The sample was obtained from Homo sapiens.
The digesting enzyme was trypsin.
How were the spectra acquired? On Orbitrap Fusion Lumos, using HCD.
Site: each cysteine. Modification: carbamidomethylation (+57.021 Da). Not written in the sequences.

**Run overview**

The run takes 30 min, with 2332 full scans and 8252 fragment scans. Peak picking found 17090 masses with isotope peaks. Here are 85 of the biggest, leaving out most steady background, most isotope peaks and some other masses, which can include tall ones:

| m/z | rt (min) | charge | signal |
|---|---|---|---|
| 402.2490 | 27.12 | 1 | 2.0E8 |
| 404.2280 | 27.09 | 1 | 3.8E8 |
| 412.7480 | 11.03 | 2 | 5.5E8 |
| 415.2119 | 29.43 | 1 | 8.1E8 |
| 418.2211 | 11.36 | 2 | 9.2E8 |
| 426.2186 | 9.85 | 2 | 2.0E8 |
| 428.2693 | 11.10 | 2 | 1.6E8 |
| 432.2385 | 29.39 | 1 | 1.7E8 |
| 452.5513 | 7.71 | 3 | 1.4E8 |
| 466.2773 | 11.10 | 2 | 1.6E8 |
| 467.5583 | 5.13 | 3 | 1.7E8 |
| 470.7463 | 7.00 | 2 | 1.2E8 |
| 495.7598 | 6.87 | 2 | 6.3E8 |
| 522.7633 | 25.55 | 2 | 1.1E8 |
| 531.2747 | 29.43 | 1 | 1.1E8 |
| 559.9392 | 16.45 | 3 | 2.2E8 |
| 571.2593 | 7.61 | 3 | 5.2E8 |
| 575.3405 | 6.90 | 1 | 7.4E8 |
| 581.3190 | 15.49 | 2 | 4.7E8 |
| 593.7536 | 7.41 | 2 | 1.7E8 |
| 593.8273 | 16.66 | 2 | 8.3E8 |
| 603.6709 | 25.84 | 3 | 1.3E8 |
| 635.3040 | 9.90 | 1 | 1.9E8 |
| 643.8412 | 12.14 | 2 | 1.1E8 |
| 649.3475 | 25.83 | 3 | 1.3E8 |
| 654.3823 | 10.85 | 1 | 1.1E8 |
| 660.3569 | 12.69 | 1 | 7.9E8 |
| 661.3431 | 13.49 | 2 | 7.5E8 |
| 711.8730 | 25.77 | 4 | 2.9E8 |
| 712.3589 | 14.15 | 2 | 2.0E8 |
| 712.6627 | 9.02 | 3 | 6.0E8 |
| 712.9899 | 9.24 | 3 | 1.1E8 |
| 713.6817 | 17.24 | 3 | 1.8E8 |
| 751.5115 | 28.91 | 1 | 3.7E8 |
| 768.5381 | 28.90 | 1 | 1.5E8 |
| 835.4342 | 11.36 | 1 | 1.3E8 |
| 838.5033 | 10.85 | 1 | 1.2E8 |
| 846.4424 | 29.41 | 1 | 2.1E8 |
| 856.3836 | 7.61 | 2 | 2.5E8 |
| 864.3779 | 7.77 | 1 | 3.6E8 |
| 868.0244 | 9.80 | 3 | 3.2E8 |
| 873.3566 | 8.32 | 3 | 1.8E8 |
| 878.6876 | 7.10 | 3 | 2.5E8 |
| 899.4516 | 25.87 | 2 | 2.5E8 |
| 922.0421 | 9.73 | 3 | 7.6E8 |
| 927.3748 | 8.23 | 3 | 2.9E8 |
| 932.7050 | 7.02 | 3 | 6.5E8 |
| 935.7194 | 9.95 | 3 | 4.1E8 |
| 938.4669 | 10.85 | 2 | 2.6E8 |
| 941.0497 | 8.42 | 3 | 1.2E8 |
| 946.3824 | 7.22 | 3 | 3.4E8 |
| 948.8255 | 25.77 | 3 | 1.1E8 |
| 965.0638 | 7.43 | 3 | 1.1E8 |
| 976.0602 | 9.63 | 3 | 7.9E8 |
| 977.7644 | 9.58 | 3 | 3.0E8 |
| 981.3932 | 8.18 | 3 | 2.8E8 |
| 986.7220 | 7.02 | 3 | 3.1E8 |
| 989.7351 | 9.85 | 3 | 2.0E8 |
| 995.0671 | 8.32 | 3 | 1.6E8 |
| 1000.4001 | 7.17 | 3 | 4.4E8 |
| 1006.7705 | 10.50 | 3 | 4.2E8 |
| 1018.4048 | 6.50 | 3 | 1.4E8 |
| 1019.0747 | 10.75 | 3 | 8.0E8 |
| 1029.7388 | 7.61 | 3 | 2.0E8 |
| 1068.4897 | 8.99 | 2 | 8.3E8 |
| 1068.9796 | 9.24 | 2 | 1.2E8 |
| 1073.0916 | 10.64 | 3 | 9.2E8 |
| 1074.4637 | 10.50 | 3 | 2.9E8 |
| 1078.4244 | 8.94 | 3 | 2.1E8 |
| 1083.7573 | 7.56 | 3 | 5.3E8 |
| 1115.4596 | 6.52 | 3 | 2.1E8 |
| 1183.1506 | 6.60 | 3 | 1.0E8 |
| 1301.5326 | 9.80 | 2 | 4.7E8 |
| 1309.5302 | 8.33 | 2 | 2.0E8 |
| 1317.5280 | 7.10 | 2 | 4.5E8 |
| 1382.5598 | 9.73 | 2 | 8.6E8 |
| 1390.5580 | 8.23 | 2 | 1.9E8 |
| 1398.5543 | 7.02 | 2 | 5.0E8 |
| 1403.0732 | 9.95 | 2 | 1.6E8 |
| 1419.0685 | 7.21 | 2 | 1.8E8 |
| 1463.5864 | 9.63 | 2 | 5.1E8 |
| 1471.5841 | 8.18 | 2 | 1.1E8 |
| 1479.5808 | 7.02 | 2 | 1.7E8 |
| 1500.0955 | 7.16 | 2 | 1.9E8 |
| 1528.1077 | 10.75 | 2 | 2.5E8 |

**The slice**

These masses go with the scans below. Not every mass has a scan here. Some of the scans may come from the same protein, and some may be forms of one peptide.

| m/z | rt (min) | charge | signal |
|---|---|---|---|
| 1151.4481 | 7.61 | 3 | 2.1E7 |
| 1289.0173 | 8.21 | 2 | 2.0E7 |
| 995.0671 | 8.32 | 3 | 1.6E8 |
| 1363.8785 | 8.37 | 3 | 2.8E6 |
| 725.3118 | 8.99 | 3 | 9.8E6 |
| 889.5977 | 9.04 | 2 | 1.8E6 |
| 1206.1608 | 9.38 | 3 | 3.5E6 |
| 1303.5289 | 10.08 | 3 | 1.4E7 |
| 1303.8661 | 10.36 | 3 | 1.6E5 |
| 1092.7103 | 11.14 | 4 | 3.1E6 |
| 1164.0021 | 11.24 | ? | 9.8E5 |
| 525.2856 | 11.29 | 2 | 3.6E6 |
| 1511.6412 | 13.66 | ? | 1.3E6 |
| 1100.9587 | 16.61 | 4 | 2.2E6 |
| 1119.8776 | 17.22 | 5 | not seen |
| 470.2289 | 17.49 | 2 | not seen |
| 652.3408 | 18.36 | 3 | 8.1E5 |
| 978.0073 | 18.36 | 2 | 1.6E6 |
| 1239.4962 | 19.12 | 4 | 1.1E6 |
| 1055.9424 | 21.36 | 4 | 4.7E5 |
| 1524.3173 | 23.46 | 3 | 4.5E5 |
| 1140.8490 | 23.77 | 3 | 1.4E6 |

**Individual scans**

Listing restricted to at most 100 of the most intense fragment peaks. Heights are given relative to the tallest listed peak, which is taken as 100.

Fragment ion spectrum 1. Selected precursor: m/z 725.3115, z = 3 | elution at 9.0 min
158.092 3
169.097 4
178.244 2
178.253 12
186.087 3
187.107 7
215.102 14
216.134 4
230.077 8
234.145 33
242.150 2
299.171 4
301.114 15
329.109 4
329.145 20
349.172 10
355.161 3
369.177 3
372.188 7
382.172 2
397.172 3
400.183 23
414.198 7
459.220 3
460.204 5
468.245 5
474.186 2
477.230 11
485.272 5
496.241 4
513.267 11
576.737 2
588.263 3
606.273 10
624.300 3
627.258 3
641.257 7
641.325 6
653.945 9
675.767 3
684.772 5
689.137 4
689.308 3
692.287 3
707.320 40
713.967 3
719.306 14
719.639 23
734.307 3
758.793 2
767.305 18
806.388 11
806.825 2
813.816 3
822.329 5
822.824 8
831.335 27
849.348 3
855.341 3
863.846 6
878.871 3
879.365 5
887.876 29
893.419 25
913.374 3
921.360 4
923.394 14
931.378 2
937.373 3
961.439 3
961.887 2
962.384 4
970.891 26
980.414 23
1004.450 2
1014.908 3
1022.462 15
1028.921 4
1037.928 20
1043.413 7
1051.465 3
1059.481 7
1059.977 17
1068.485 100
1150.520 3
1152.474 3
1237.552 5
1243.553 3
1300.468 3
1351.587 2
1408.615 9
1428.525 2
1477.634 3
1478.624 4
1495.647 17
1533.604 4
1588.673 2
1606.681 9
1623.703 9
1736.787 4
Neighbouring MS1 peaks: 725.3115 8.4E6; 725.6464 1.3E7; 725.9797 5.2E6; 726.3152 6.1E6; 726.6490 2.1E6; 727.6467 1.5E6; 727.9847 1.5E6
Possible sequences: not identified

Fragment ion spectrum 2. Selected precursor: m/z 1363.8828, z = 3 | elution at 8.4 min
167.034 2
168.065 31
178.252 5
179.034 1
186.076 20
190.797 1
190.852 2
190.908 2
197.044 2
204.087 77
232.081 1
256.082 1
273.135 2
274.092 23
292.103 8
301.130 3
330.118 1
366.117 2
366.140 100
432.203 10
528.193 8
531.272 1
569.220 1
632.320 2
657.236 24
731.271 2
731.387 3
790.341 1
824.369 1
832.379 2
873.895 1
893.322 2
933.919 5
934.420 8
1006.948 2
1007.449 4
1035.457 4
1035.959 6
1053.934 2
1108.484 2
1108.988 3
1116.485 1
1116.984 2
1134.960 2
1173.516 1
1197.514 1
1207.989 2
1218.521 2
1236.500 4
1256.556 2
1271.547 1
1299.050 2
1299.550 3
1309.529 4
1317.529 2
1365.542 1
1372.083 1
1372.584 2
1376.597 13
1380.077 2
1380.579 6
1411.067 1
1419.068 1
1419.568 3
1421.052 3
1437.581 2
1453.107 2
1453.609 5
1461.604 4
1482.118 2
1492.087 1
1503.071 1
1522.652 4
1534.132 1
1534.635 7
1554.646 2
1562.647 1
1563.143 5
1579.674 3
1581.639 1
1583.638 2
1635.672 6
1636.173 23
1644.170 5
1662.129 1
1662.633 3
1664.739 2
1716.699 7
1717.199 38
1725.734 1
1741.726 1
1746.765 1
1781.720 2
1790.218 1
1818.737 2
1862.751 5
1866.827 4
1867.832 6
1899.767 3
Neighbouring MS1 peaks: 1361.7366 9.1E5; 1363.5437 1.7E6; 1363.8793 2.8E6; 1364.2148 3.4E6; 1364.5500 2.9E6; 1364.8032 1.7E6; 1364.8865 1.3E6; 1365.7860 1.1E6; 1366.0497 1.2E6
Possible sequences: {"HYTN(HexNAc5Hex6Fuc1NeuAc1)SSQDVTVPCR selected as M+1": "highly likely, 90%"}
Ions assigned:
168.07,HexNAc-2H2O oxonium
186.08,HexNAc-H2O oxonium
204.09,HexNAc oxonium
273.14,a2
274.09,NeuAc-H2O oxonium
292.10,NeuAc oxonium
301.13,b2
366.14,HexHexNAc oxonium
432.20,y3
528.19,Hex2HexNAc oxonium
531.27,y4
632.32,y5
657.24,HexHexNAcNeuAc oxonium
731.39,y6
832.38,Y0²⁺
933.92,Y1²⁺
934.42,Y1²⁺ isotope
1006.95,Y1+Fuc²⁺
1007.45,Y1+Fuc²⁺ isotope
1035.46,Y2²⁺
1035.96,Y2²⁺ isotope
1108.48,Y2+Fuc²⁺
1108.99,Y2+Fuc²⁺ isotope
1116.49,Y3²⁺
1116.98,Y3²⁺ isotope
1197.51,Y4²⁺
1866.83,Y1
1867.83,Y1 isotope

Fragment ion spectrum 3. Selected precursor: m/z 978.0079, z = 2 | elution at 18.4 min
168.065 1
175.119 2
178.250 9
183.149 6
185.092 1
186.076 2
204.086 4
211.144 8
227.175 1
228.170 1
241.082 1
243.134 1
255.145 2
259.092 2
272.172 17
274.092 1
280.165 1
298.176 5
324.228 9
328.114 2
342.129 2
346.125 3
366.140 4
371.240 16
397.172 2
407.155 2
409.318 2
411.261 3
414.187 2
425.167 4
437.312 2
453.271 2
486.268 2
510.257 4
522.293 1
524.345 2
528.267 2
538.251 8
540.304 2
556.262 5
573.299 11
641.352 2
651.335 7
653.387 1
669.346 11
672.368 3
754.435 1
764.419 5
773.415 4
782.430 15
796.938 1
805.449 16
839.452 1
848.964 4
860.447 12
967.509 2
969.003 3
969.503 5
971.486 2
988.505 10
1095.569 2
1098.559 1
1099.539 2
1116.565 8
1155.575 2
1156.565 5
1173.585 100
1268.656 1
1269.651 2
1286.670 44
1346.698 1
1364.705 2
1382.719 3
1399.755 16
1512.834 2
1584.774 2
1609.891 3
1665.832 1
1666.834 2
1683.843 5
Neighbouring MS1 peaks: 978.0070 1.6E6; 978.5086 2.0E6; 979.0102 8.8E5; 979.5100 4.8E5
Possible sequences: {"EESPLLIGQQSTVSDVPR": "almost certain, 99%"}
Ions assigned:
175.12,y1
183.15,int(PL-CO)
185.09,int(SP)
211.14,int(PL)
227.18,int(LL)
241.08,b2-H2O
255.15,y2-NH3
259.09,b2
272.17,y2
280.17,int(SPL-H2O)
298.18,int(SPL)
324.23,int(PLL)
328.11,b3-H2O
346.13,b3
371.24,y3
411.26,int(SPLL)
425.17,b4-H2O
437.31,int(PLLI)
486.27,y4
528.27,a5
538.25,b5-H2O
556.26,b5
573.30,y5
641.35,a6
651.34,b6-H2O
669.35,b6
672.37,y6
754.44,a7
764.42,b7-H2O
773.42,y7
782.43,b7
796.94,y15-NH3²⁺
805.45,y15²⁺
839.45,b8
848.96,y16²⁺
860.45,y8
967.51,b9
969.00,prec-H2O²⁺
969.50,prec-NH3²⁺
971.49,y9-NH3
988.51,y9
1095.57,b10
1098.56,y10-H2O
1099.54,y10-NH3
1116.57,y10
1155.58,y11-H2O
1156.57,y11-NH3
1173.59,y11
1268.66,y12-H2O
1269.65,y12-NH3
1286.67,y12
1364.71,b13-H2O
1382.72,b13
1399.76,y13
1512.83,y14
1584.77,b15
1609.89,y15
1665.83,b16-H2O
1666.83,b16-H2O isotope
1683.84,b16

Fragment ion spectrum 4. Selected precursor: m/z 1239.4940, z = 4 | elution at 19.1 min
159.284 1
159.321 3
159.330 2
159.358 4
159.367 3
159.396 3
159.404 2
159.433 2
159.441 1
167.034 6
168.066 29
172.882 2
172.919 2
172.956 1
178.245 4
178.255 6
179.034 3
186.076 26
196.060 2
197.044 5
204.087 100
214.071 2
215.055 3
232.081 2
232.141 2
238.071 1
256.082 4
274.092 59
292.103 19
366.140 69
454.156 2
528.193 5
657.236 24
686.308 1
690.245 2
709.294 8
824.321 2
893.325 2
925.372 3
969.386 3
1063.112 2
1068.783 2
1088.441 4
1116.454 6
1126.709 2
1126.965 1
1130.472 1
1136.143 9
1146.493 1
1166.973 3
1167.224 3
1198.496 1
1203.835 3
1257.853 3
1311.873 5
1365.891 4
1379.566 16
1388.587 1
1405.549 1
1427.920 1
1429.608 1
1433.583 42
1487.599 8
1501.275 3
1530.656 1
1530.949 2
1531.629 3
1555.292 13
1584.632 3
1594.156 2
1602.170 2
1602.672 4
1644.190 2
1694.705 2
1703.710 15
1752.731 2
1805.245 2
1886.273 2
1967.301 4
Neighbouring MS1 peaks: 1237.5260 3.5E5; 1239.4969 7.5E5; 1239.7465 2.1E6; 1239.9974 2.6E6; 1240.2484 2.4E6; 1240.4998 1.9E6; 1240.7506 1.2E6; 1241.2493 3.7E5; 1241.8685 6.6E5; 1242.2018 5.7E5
Possible sequences: unassigned

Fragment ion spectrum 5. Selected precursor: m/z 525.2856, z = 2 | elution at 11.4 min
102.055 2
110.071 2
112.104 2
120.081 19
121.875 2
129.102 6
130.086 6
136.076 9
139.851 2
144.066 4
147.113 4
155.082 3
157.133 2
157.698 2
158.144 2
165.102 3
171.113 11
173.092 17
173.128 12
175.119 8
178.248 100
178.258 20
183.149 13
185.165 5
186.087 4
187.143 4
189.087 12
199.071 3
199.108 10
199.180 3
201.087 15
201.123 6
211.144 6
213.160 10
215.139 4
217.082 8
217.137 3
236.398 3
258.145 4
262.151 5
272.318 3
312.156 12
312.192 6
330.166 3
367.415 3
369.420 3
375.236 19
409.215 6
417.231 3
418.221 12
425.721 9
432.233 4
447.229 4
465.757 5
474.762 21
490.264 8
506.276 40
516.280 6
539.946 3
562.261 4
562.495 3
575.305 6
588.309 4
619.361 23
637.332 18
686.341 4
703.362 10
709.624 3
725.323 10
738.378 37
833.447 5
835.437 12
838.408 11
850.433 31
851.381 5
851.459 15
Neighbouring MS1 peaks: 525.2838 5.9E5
Possible sequences: {"TIPVTFESR": "highly likely, 95%"}
Ions assigned:
102.06,imm. E
120.08,imm. F
175.12,y1
187.14,a2
215.14,b2
262.15,y2
312.19,b3
409.22,y7-H2O²⁺
418.22,y7²⁺
465.76,y8-H2O²⁺
474.76,y8²⁺
516.28,prec-H2O²⁺
738.38,y6
835.44,y7

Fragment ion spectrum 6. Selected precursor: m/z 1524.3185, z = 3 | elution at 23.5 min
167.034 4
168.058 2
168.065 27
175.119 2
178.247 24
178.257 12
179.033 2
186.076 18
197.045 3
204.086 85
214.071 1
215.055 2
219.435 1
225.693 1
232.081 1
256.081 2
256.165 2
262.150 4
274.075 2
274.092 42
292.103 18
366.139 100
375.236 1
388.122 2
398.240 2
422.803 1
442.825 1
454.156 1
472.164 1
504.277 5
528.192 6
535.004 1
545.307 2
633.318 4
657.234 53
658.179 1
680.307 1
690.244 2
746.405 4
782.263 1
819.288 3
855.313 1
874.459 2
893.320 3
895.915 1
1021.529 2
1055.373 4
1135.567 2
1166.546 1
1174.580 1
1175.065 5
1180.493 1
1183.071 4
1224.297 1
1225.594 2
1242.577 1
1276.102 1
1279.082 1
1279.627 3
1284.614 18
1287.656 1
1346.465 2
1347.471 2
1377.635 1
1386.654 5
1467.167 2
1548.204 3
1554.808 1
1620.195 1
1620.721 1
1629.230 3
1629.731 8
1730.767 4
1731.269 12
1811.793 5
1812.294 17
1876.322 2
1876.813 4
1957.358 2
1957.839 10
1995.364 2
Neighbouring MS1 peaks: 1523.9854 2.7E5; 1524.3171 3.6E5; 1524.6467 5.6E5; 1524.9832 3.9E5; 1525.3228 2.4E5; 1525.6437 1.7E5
Possible sequences: {"AALAAFNAQNN(HexNAc4Hex5NeuAc2)GSNFQLEEISR selected as M+1": "highly likely, 90%"}
Ions assigned:
168.07,HexNAc-2H2O oxonium
175.12,y1
186.08,HexNAc-H2O oxonium
204.09,HexNAc oxonium
256.17,b3
262.15,y2
274.09,NeuAc-H2O oxonium
292.10,NeuAc oxonium
366.14,HexHexNAc oxonium
375.24,y3
398.24,b5
504.28,y4
528.19,Hex2HexNAc oxonium
545.31,b6
633.32,y5
657.23,HexHexNAcNeuAc oxonium
746.41,y6
874.46,y7
1021.53,y8
1135.57,y9
1183.07,Y0²⁺
1279.63,y11
1284.61,Y1²⁺
1467.17,Y3²⁺
1548.20,Y4²⁺
1629.23,Y5²⁺
1629.73,Y5²⁺ isotope

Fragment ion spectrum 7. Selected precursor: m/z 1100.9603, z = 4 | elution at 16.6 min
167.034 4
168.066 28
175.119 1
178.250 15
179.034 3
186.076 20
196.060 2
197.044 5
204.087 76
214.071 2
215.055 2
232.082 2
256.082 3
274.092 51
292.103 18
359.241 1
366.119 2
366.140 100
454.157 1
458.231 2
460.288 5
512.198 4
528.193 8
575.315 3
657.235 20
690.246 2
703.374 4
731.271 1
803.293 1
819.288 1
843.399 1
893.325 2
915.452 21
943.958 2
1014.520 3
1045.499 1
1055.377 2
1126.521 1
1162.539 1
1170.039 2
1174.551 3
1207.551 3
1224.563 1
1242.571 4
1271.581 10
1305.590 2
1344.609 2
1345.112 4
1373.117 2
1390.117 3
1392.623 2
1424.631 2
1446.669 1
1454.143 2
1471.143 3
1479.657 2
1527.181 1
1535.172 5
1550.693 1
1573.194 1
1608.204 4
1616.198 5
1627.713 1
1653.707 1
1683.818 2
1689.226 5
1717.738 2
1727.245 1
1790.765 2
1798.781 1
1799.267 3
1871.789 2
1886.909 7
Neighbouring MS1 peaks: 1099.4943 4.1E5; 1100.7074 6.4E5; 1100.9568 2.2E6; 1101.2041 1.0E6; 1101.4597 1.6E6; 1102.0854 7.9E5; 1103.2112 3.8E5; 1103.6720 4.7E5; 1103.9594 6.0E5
Possible sequences: {"GLTFQQN(HexNAc4Hex5Fuc1NeuAc1)ASSMCVPDQDTAIR selected as M+2": "highly likely, 90%"}
Ions assigned:
168.07,HexNAc-2H2O oxonium
175.12,y1
186.08,HexNAc-H2O oxonium
204.09,HexNAc oxonium
274.09,NeuAc-H2O oxonium
292.10,NeuAc oxonium
359.24,y3
366.14,HexHexNAc oxonium
458.23,y8²⁺
460.29,y4
512.20,HexHexNAcFuc oxonium
528.19,Hex2HexNAc oxonium
575.32,y5
657.24,HexHexNAcNeuAc oxonium
703.37,y6
843.40,b8-NH3
915.45,y8
1014.52,y9
1170.04,Y0²⁺
1174.55,y10
1271.58,Y1²⁺
1305.59,y11
1344.61,Y1+Fuc²⁺
1345.11,Y1+Fuc²⁺ isotope
1373.12,Y2²⁺
1392.62,y12
1424.63,b13
1454.14,Y3²⁺
1479.66,y13
1535.17,Y4²⁺
1550.69,y14
1616.20,Y5²⁺

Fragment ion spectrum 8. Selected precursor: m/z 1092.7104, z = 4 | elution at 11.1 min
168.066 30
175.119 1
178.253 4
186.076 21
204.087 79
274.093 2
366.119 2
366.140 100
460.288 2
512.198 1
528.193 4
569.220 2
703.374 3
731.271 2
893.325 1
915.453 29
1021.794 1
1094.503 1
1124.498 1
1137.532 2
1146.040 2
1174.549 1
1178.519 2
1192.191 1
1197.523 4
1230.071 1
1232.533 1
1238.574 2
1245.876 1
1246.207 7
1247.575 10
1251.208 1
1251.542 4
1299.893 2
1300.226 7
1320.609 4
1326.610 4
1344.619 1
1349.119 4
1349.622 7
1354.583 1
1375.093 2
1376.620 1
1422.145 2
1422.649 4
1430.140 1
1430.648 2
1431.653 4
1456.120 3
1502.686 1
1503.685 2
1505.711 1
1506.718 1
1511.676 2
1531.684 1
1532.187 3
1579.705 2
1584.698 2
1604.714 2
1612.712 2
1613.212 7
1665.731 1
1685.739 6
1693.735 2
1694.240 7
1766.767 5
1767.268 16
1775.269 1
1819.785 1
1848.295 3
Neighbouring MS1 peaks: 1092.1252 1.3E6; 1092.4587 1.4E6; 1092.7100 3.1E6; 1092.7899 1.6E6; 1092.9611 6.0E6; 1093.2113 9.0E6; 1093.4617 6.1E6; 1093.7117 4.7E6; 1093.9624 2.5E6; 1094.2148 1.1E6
Possible sequences: not identified

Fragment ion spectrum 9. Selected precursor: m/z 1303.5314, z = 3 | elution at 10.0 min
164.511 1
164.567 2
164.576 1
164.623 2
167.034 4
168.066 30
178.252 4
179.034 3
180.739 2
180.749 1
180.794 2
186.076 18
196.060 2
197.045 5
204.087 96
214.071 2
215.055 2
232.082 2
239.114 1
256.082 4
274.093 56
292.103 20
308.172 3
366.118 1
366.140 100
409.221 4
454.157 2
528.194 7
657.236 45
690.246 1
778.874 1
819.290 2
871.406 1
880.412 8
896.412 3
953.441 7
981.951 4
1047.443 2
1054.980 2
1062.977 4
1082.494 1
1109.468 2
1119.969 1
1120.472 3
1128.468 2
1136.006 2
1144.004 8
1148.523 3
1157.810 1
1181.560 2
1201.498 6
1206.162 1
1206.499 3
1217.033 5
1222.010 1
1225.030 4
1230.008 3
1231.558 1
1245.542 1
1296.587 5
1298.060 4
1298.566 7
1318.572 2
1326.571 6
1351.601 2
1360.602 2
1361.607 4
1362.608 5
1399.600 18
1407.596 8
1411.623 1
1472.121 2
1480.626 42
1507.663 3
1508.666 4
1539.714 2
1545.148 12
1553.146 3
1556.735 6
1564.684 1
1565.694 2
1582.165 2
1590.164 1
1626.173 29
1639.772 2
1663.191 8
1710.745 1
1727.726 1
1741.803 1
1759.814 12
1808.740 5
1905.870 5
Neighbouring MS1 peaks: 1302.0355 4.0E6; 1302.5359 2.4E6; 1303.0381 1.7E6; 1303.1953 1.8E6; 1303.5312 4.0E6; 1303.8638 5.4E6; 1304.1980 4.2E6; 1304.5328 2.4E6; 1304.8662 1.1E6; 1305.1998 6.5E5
Possible sequences: {"VAHTPSSTDWVDN(HexNAc4Hex5Fuc1NeuAc2)K selected as M+1": "highly likely, 90%"}
Ions assigned:
168.07,HexNAc-2H2O oxonium
186.08,HexNAc-H2O oxonium
204.09,HexNAc oxonium
239.11,int(HT)
274.09,NeuAc-H2O oxonium
292.10,NeuAc oxonium
308.17,b3
366.14,HexHexNAc oxonium
409.22,b4
528.19,Hex2HexNAc oxonium
657.24,HexHexNAcNeuAc oxonium
778.87,Y0²⁺
880.41,Y1²⁺
896.41,b9
953.44,Y1+Fuc²⁺
981.95,Y2²⁺
1054.98,Y2+Fuc²⁺
1062.98,Y3²⁺
1082.49,b10
1144.00,Y4²⁺
1148.52,y10
1181.56,b11
1225.03,Y5²⁺
1231.56,y11-H2O
1296.59,b12
1556.74,Y0
1759.81,Y1
1905.87,Y1+Fuc

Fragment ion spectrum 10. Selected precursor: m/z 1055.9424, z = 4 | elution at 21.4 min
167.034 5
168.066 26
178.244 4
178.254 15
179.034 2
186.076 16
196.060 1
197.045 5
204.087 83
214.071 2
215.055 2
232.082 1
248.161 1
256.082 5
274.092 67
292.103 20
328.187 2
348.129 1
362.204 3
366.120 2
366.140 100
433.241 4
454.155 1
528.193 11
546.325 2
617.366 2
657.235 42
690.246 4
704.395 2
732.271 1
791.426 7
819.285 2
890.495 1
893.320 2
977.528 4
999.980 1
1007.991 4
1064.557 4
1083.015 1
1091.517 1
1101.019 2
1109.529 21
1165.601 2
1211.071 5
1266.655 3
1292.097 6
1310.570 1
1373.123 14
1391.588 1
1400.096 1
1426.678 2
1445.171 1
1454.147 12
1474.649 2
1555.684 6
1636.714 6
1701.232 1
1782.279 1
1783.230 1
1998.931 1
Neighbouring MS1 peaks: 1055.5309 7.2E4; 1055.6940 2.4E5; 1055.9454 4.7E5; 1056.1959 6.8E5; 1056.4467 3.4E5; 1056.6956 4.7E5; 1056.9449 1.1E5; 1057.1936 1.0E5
Possible sequences: {"VIDFN(HexNAc4Hex5NeuAc2)CTTSSVSSALANTK selected as M+1": "highly likely, 90%"}
Ions assigned:
168.07,HexNAc-2H2O oxonium
186.08,HexNAc-H2O oxonium
204.09,HexNAc oxonium
248.16,y2
274.09,NeuAc-H2O oxonium
292.10,NeuAc oxonium
328.19,b3
362.20,y3
366.14,HexHexNAc oxonium
433.24,y4
528.19,Hex2HexNAc oxonium
546.33,y5
617.37,y6
657.24,HexHexNAcNeuAc oxonium
704.40,y7
791.43,y8
890.50,y9
977.53,y10
1007.99,Y0²⁺
1064.56,y11
1109.53,Y1²⁺
1165.60,y12
1211.07,Y2²⁺
1266.66,y13
1292.10,Y3²⁺
1373.12,Y4²⁺
1426.68,y14
1454.15,Y5²⁺

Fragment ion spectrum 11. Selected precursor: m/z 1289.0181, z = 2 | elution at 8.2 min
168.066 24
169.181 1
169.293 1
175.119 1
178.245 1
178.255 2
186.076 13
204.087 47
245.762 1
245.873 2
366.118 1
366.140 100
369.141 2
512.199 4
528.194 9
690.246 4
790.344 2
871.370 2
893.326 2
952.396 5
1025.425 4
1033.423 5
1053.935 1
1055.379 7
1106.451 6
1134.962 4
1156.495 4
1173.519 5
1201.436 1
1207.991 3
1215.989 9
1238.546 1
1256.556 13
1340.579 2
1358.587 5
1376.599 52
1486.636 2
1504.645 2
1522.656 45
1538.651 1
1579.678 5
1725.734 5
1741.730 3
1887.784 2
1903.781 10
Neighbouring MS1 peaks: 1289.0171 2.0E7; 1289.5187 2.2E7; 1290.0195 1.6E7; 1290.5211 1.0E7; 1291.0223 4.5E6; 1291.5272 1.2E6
Possible sequences: unknown

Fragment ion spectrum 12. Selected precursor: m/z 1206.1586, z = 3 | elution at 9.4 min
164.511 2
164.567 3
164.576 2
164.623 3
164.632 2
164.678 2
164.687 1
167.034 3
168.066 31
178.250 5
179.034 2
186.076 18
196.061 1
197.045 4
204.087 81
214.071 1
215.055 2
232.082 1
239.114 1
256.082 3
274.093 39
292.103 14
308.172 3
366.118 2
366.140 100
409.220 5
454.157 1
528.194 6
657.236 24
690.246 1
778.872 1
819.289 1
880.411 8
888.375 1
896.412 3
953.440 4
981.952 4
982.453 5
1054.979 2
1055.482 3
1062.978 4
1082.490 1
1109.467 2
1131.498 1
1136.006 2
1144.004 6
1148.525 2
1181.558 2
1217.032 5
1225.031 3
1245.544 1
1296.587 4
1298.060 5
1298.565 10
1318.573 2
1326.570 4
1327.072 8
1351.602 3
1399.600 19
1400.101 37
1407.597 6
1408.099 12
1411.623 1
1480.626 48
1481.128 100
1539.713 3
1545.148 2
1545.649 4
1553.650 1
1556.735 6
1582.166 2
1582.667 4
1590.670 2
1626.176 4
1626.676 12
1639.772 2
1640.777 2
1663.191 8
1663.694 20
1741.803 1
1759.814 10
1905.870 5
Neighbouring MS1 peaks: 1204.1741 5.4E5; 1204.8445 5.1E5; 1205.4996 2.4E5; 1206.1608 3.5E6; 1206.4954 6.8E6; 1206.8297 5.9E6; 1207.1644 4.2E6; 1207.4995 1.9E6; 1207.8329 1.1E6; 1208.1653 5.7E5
Possible sequences: {"VAHTPSSTDWVDN(HexNAc4Hex5Fuc1NeuAc1)K": "highly likely, 90%"}
Ions assigned:
168.07,HexNAc-2H2O oxonium
186.08,HexNAc-H2O oxonium
204.09,HexNAc oxonium
239.11,int(HT)
274.09,NeuAc-H2O oxonium
292.10,NeuAc oxonium
308.17,b3
366.14,HexHexNAc oxonium
409.22,b4
528.19,Hex2HexNAc oxonium
657.24,HexHexNAcNeuAc oxonium
778.87,Y0²⁺
880.41,Y1²⁺
896.41,b9
953.44,Y1+Fuc²⁺
981.95,Y2²⁺
982.45,Y2²⁺ isotope
1054.98,Y2+Fuc²⁺
1055.48,Y2+Fuc²⁺ isotope
1062.98,Y3²⁺
1082.49,b10
1131.50,y10-NH3
1144.00,Y4²⁺
1148.53,y10
1181.56,b11
1225.03,Y5²⁺
1296.59,b12
1556.74,Y0
1759.81,Y1
1905.87,Y1+Fuc

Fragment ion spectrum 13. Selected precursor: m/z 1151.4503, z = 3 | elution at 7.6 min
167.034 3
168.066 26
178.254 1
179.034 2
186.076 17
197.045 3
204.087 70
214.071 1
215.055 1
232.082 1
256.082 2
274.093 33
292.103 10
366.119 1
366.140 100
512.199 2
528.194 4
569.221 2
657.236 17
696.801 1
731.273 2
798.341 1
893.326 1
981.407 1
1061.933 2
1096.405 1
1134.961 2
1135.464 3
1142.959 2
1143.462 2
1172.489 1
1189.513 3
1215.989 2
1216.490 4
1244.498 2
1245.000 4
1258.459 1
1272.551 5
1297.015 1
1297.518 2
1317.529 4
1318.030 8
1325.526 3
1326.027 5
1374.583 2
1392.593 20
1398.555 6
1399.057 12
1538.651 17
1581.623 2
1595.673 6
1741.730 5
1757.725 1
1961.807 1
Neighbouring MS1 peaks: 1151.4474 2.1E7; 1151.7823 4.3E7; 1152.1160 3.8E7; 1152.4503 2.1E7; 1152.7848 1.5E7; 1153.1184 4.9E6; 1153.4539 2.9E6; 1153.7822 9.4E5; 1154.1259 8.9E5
Possible sequences: no confident match

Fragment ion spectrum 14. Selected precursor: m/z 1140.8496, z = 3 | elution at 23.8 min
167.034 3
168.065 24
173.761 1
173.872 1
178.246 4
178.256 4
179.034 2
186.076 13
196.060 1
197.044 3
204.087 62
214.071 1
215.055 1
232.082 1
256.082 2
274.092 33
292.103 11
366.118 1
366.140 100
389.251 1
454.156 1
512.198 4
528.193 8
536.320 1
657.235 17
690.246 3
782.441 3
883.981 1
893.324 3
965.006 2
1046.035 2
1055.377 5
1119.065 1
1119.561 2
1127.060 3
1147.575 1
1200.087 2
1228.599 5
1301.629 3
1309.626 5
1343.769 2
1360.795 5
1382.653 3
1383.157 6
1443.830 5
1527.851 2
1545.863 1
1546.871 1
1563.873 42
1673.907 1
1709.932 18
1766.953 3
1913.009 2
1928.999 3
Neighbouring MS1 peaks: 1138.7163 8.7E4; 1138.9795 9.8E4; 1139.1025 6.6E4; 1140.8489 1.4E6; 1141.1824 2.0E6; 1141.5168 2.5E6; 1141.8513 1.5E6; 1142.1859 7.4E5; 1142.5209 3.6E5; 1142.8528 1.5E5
Possible sequences: unidentified

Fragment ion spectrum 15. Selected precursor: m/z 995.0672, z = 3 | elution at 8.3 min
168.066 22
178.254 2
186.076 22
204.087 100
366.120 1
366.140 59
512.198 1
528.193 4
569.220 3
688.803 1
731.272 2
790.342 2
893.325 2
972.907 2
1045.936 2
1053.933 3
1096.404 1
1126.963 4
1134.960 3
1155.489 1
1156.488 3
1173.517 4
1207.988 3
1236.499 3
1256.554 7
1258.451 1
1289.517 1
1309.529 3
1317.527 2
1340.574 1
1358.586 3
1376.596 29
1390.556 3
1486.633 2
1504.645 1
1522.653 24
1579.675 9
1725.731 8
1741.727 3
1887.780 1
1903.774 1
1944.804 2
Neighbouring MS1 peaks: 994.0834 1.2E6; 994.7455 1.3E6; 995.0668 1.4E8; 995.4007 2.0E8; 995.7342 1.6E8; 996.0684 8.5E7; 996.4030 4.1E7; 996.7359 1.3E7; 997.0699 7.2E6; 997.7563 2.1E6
Possible sequences: unknown

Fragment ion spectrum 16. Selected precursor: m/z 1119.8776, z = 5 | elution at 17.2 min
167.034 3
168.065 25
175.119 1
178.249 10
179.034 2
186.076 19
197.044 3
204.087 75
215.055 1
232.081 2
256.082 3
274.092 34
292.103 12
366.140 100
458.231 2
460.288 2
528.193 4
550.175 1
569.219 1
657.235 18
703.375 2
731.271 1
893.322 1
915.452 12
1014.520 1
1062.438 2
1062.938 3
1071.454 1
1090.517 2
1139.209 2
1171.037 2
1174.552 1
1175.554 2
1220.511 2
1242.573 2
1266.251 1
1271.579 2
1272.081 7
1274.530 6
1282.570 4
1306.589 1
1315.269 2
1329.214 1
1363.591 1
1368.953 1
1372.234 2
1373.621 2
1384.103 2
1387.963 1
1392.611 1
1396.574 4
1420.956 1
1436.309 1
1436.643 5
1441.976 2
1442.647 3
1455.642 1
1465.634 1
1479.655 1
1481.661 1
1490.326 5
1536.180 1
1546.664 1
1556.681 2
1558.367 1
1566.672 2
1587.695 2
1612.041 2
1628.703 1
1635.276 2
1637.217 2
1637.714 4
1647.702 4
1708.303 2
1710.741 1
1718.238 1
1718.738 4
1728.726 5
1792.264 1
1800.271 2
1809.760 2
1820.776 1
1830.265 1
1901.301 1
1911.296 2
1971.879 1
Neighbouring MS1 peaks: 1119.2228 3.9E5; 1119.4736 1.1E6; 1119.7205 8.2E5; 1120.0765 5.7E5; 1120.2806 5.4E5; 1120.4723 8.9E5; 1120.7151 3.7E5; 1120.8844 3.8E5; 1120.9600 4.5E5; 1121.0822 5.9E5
Possible sequences: not identified

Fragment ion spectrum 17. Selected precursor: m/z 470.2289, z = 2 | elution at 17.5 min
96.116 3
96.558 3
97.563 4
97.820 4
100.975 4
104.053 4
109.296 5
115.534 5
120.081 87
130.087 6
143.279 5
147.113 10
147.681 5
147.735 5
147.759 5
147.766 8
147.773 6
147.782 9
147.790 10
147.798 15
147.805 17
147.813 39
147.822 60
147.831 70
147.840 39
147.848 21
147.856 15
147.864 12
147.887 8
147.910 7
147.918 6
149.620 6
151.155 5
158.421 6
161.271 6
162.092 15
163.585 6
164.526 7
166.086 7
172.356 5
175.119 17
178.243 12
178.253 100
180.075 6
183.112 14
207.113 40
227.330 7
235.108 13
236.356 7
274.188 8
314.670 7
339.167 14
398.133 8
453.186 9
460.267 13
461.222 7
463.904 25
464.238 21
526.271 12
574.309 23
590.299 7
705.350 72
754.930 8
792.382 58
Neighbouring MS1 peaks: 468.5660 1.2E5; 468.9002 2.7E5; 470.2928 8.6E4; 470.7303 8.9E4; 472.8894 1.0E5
Possible sequences: {"YAMNWVR": "almost certain, 98%"}
Ions assigned:
104.05,imm. M
175.12,y1
207.11,a2
235.11,b2
274.19,y2
460.27,y3
461.22,prec-H2O²⁺
574.31,y4
705.35,y5

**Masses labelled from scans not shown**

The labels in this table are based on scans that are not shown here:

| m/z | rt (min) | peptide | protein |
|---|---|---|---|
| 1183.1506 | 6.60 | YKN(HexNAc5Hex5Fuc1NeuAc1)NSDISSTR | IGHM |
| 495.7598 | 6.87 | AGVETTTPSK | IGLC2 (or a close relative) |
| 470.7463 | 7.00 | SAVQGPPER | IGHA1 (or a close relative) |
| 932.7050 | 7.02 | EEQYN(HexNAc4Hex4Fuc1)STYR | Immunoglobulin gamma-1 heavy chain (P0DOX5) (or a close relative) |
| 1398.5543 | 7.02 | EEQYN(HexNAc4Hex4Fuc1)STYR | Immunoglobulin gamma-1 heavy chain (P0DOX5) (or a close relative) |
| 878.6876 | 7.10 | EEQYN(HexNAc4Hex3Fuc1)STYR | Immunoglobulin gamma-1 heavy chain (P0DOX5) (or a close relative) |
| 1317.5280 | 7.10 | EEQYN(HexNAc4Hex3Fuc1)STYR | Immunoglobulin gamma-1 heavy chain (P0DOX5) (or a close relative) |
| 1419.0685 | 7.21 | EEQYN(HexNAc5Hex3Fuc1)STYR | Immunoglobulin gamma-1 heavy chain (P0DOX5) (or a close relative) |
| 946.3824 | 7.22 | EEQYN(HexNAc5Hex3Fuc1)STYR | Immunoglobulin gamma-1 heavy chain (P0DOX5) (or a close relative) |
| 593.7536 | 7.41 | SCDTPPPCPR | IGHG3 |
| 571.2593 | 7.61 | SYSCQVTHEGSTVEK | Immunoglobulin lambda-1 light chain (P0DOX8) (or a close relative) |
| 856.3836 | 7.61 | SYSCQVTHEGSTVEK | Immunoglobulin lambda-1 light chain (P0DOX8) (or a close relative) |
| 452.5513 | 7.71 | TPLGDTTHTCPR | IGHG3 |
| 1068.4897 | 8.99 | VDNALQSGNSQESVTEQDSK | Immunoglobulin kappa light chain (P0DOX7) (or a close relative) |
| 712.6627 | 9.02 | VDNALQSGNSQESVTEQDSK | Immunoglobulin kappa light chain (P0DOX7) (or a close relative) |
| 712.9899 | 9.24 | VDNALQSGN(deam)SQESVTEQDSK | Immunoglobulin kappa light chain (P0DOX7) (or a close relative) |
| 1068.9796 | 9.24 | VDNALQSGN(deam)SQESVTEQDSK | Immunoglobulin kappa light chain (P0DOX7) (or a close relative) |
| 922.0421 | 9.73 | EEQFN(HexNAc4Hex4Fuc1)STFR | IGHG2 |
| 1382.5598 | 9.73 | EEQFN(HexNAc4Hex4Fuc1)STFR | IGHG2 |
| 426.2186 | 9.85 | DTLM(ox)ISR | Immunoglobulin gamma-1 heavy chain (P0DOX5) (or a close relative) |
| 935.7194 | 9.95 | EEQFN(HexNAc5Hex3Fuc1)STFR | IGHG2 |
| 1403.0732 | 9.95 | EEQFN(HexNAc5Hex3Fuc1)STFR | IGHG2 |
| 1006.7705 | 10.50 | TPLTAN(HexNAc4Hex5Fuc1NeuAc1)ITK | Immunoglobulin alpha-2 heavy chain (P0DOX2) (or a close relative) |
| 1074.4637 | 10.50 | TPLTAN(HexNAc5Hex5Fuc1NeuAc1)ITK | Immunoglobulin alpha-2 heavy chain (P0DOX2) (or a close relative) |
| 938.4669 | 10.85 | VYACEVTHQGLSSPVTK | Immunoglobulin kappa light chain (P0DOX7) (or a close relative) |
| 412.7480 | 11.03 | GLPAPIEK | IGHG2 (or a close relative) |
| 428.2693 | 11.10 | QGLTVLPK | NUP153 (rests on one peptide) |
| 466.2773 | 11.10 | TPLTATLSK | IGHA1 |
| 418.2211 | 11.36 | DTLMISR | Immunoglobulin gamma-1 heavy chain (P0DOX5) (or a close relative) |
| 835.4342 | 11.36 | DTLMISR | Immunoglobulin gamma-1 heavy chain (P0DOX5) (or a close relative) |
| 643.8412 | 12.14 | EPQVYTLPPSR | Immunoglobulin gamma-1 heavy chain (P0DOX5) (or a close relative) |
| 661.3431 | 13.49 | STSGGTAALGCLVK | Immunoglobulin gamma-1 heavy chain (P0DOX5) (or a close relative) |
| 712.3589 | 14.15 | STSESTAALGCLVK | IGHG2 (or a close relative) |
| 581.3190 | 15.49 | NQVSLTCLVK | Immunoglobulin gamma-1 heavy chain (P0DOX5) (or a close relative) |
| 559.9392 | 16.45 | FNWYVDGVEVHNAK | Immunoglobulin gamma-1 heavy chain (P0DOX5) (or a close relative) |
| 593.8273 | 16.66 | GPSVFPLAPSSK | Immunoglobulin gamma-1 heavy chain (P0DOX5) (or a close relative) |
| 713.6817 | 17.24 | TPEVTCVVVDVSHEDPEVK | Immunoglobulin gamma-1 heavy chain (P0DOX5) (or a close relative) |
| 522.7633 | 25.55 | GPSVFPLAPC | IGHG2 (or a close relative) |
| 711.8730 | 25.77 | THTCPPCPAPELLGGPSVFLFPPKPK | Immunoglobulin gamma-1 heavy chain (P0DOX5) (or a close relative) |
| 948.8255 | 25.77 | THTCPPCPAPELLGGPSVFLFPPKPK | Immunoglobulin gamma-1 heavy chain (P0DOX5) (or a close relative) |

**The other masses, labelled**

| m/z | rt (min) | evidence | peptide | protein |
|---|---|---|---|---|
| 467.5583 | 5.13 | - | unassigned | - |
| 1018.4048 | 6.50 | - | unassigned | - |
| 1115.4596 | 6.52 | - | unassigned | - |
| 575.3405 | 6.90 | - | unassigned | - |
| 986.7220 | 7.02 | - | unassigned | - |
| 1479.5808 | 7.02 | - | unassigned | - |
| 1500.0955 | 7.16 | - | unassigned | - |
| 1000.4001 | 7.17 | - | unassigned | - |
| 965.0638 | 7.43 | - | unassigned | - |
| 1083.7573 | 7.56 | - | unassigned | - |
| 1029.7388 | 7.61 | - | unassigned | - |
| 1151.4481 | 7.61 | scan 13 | unassigned | - |
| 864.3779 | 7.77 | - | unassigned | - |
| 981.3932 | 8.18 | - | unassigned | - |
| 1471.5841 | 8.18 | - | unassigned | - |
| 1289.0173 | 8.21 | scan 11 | unassigned | - |
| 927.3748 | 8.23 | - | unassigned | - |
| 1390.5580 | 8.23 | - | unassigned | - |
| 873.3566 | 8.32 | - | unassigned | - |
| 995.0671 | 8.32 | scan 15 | unassigned | - |
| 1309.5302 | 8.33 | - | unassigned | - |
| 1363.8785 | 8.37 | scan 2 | HYTN(HexNAc5Hex6Fuc1NeuAc1)SSQDVTVPCR selected as M+1 | Immunoglobulin alpha-2 heavy chain (P0DOX2) (or a close relative) |
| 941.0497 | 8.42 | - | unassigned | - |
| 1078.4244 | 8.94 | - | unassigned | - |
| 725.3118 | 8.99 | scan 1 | unassigned | - |
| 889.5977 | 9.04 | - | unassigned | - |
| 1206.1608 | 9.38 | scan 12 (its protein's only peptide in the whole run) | VAHTPSSTDWVDN(HexNAc4Hex5Fuc1NeuAc1)K | IGHE (rests on one peptide) |
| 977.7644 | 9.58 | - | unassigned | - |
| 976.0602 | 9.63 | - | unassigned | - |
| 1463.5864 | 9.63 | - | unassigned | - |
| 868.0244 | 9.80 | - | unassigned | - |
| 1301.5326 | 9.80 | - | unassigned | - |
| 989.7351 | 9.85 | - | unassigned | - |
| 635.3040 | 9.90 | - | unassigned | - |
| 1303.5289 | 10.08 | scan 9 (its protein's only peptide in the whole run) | VAHTPSSTDWVDN(HexNAc4Hex5Fuc1NeuAc2)K selected as M+1 | IGHE (rests on one peptide) |
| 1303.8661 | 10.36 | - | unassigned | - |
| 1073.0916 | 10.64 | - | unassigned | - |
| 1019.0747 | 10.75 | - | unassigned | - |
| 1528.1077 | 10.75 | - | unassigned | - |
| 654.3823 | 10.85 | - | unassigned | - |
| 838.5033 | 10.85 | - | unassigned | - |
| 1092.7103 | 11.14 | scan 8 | unassigned | - |
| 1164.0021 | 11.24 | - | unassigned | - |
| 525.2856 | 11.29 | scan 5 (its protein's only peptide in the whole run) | TIPVTFESR | HSPB1 (rests on one peptide) |
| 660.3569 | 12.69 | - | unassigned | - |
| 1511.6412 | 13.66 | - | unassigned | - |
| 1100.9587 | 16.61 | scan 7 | GLTFQQN(HexNAc4Hex5Fuc1NeuAc1)ASSMCVPDQDTAIR selected as M+2 | IGHM (or a close relative) |
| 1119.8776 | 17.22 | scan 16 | unassigned | - |
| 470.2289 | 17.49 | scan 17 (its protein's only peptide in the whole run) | YAMNWVR | IGHV7-4-1 (rests on one peptide) |
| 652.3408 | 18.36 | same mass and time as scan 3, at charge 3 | EESPLLIGQQSTVSDVPR | FN1 |
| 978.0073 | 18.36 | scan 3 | EESPLLIGQQSTVSDVPR | FN1 |
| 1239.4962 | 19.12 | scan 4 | unassigned | - |
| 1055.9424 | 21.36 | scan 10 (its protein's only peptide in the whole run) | VIDFN(HexNAc4Hex5NeuAc2)CTTSSVSSALANTK selected as M+1 | HRG (rests on one peptide) |
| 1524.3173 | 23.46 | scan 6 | AALAAFNAQNN(HexNAc4Hex5NeuAc2)GSNFQLEEISR selected as M+1 | AHSG |
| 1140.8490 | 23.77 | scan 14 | unassigned | - |
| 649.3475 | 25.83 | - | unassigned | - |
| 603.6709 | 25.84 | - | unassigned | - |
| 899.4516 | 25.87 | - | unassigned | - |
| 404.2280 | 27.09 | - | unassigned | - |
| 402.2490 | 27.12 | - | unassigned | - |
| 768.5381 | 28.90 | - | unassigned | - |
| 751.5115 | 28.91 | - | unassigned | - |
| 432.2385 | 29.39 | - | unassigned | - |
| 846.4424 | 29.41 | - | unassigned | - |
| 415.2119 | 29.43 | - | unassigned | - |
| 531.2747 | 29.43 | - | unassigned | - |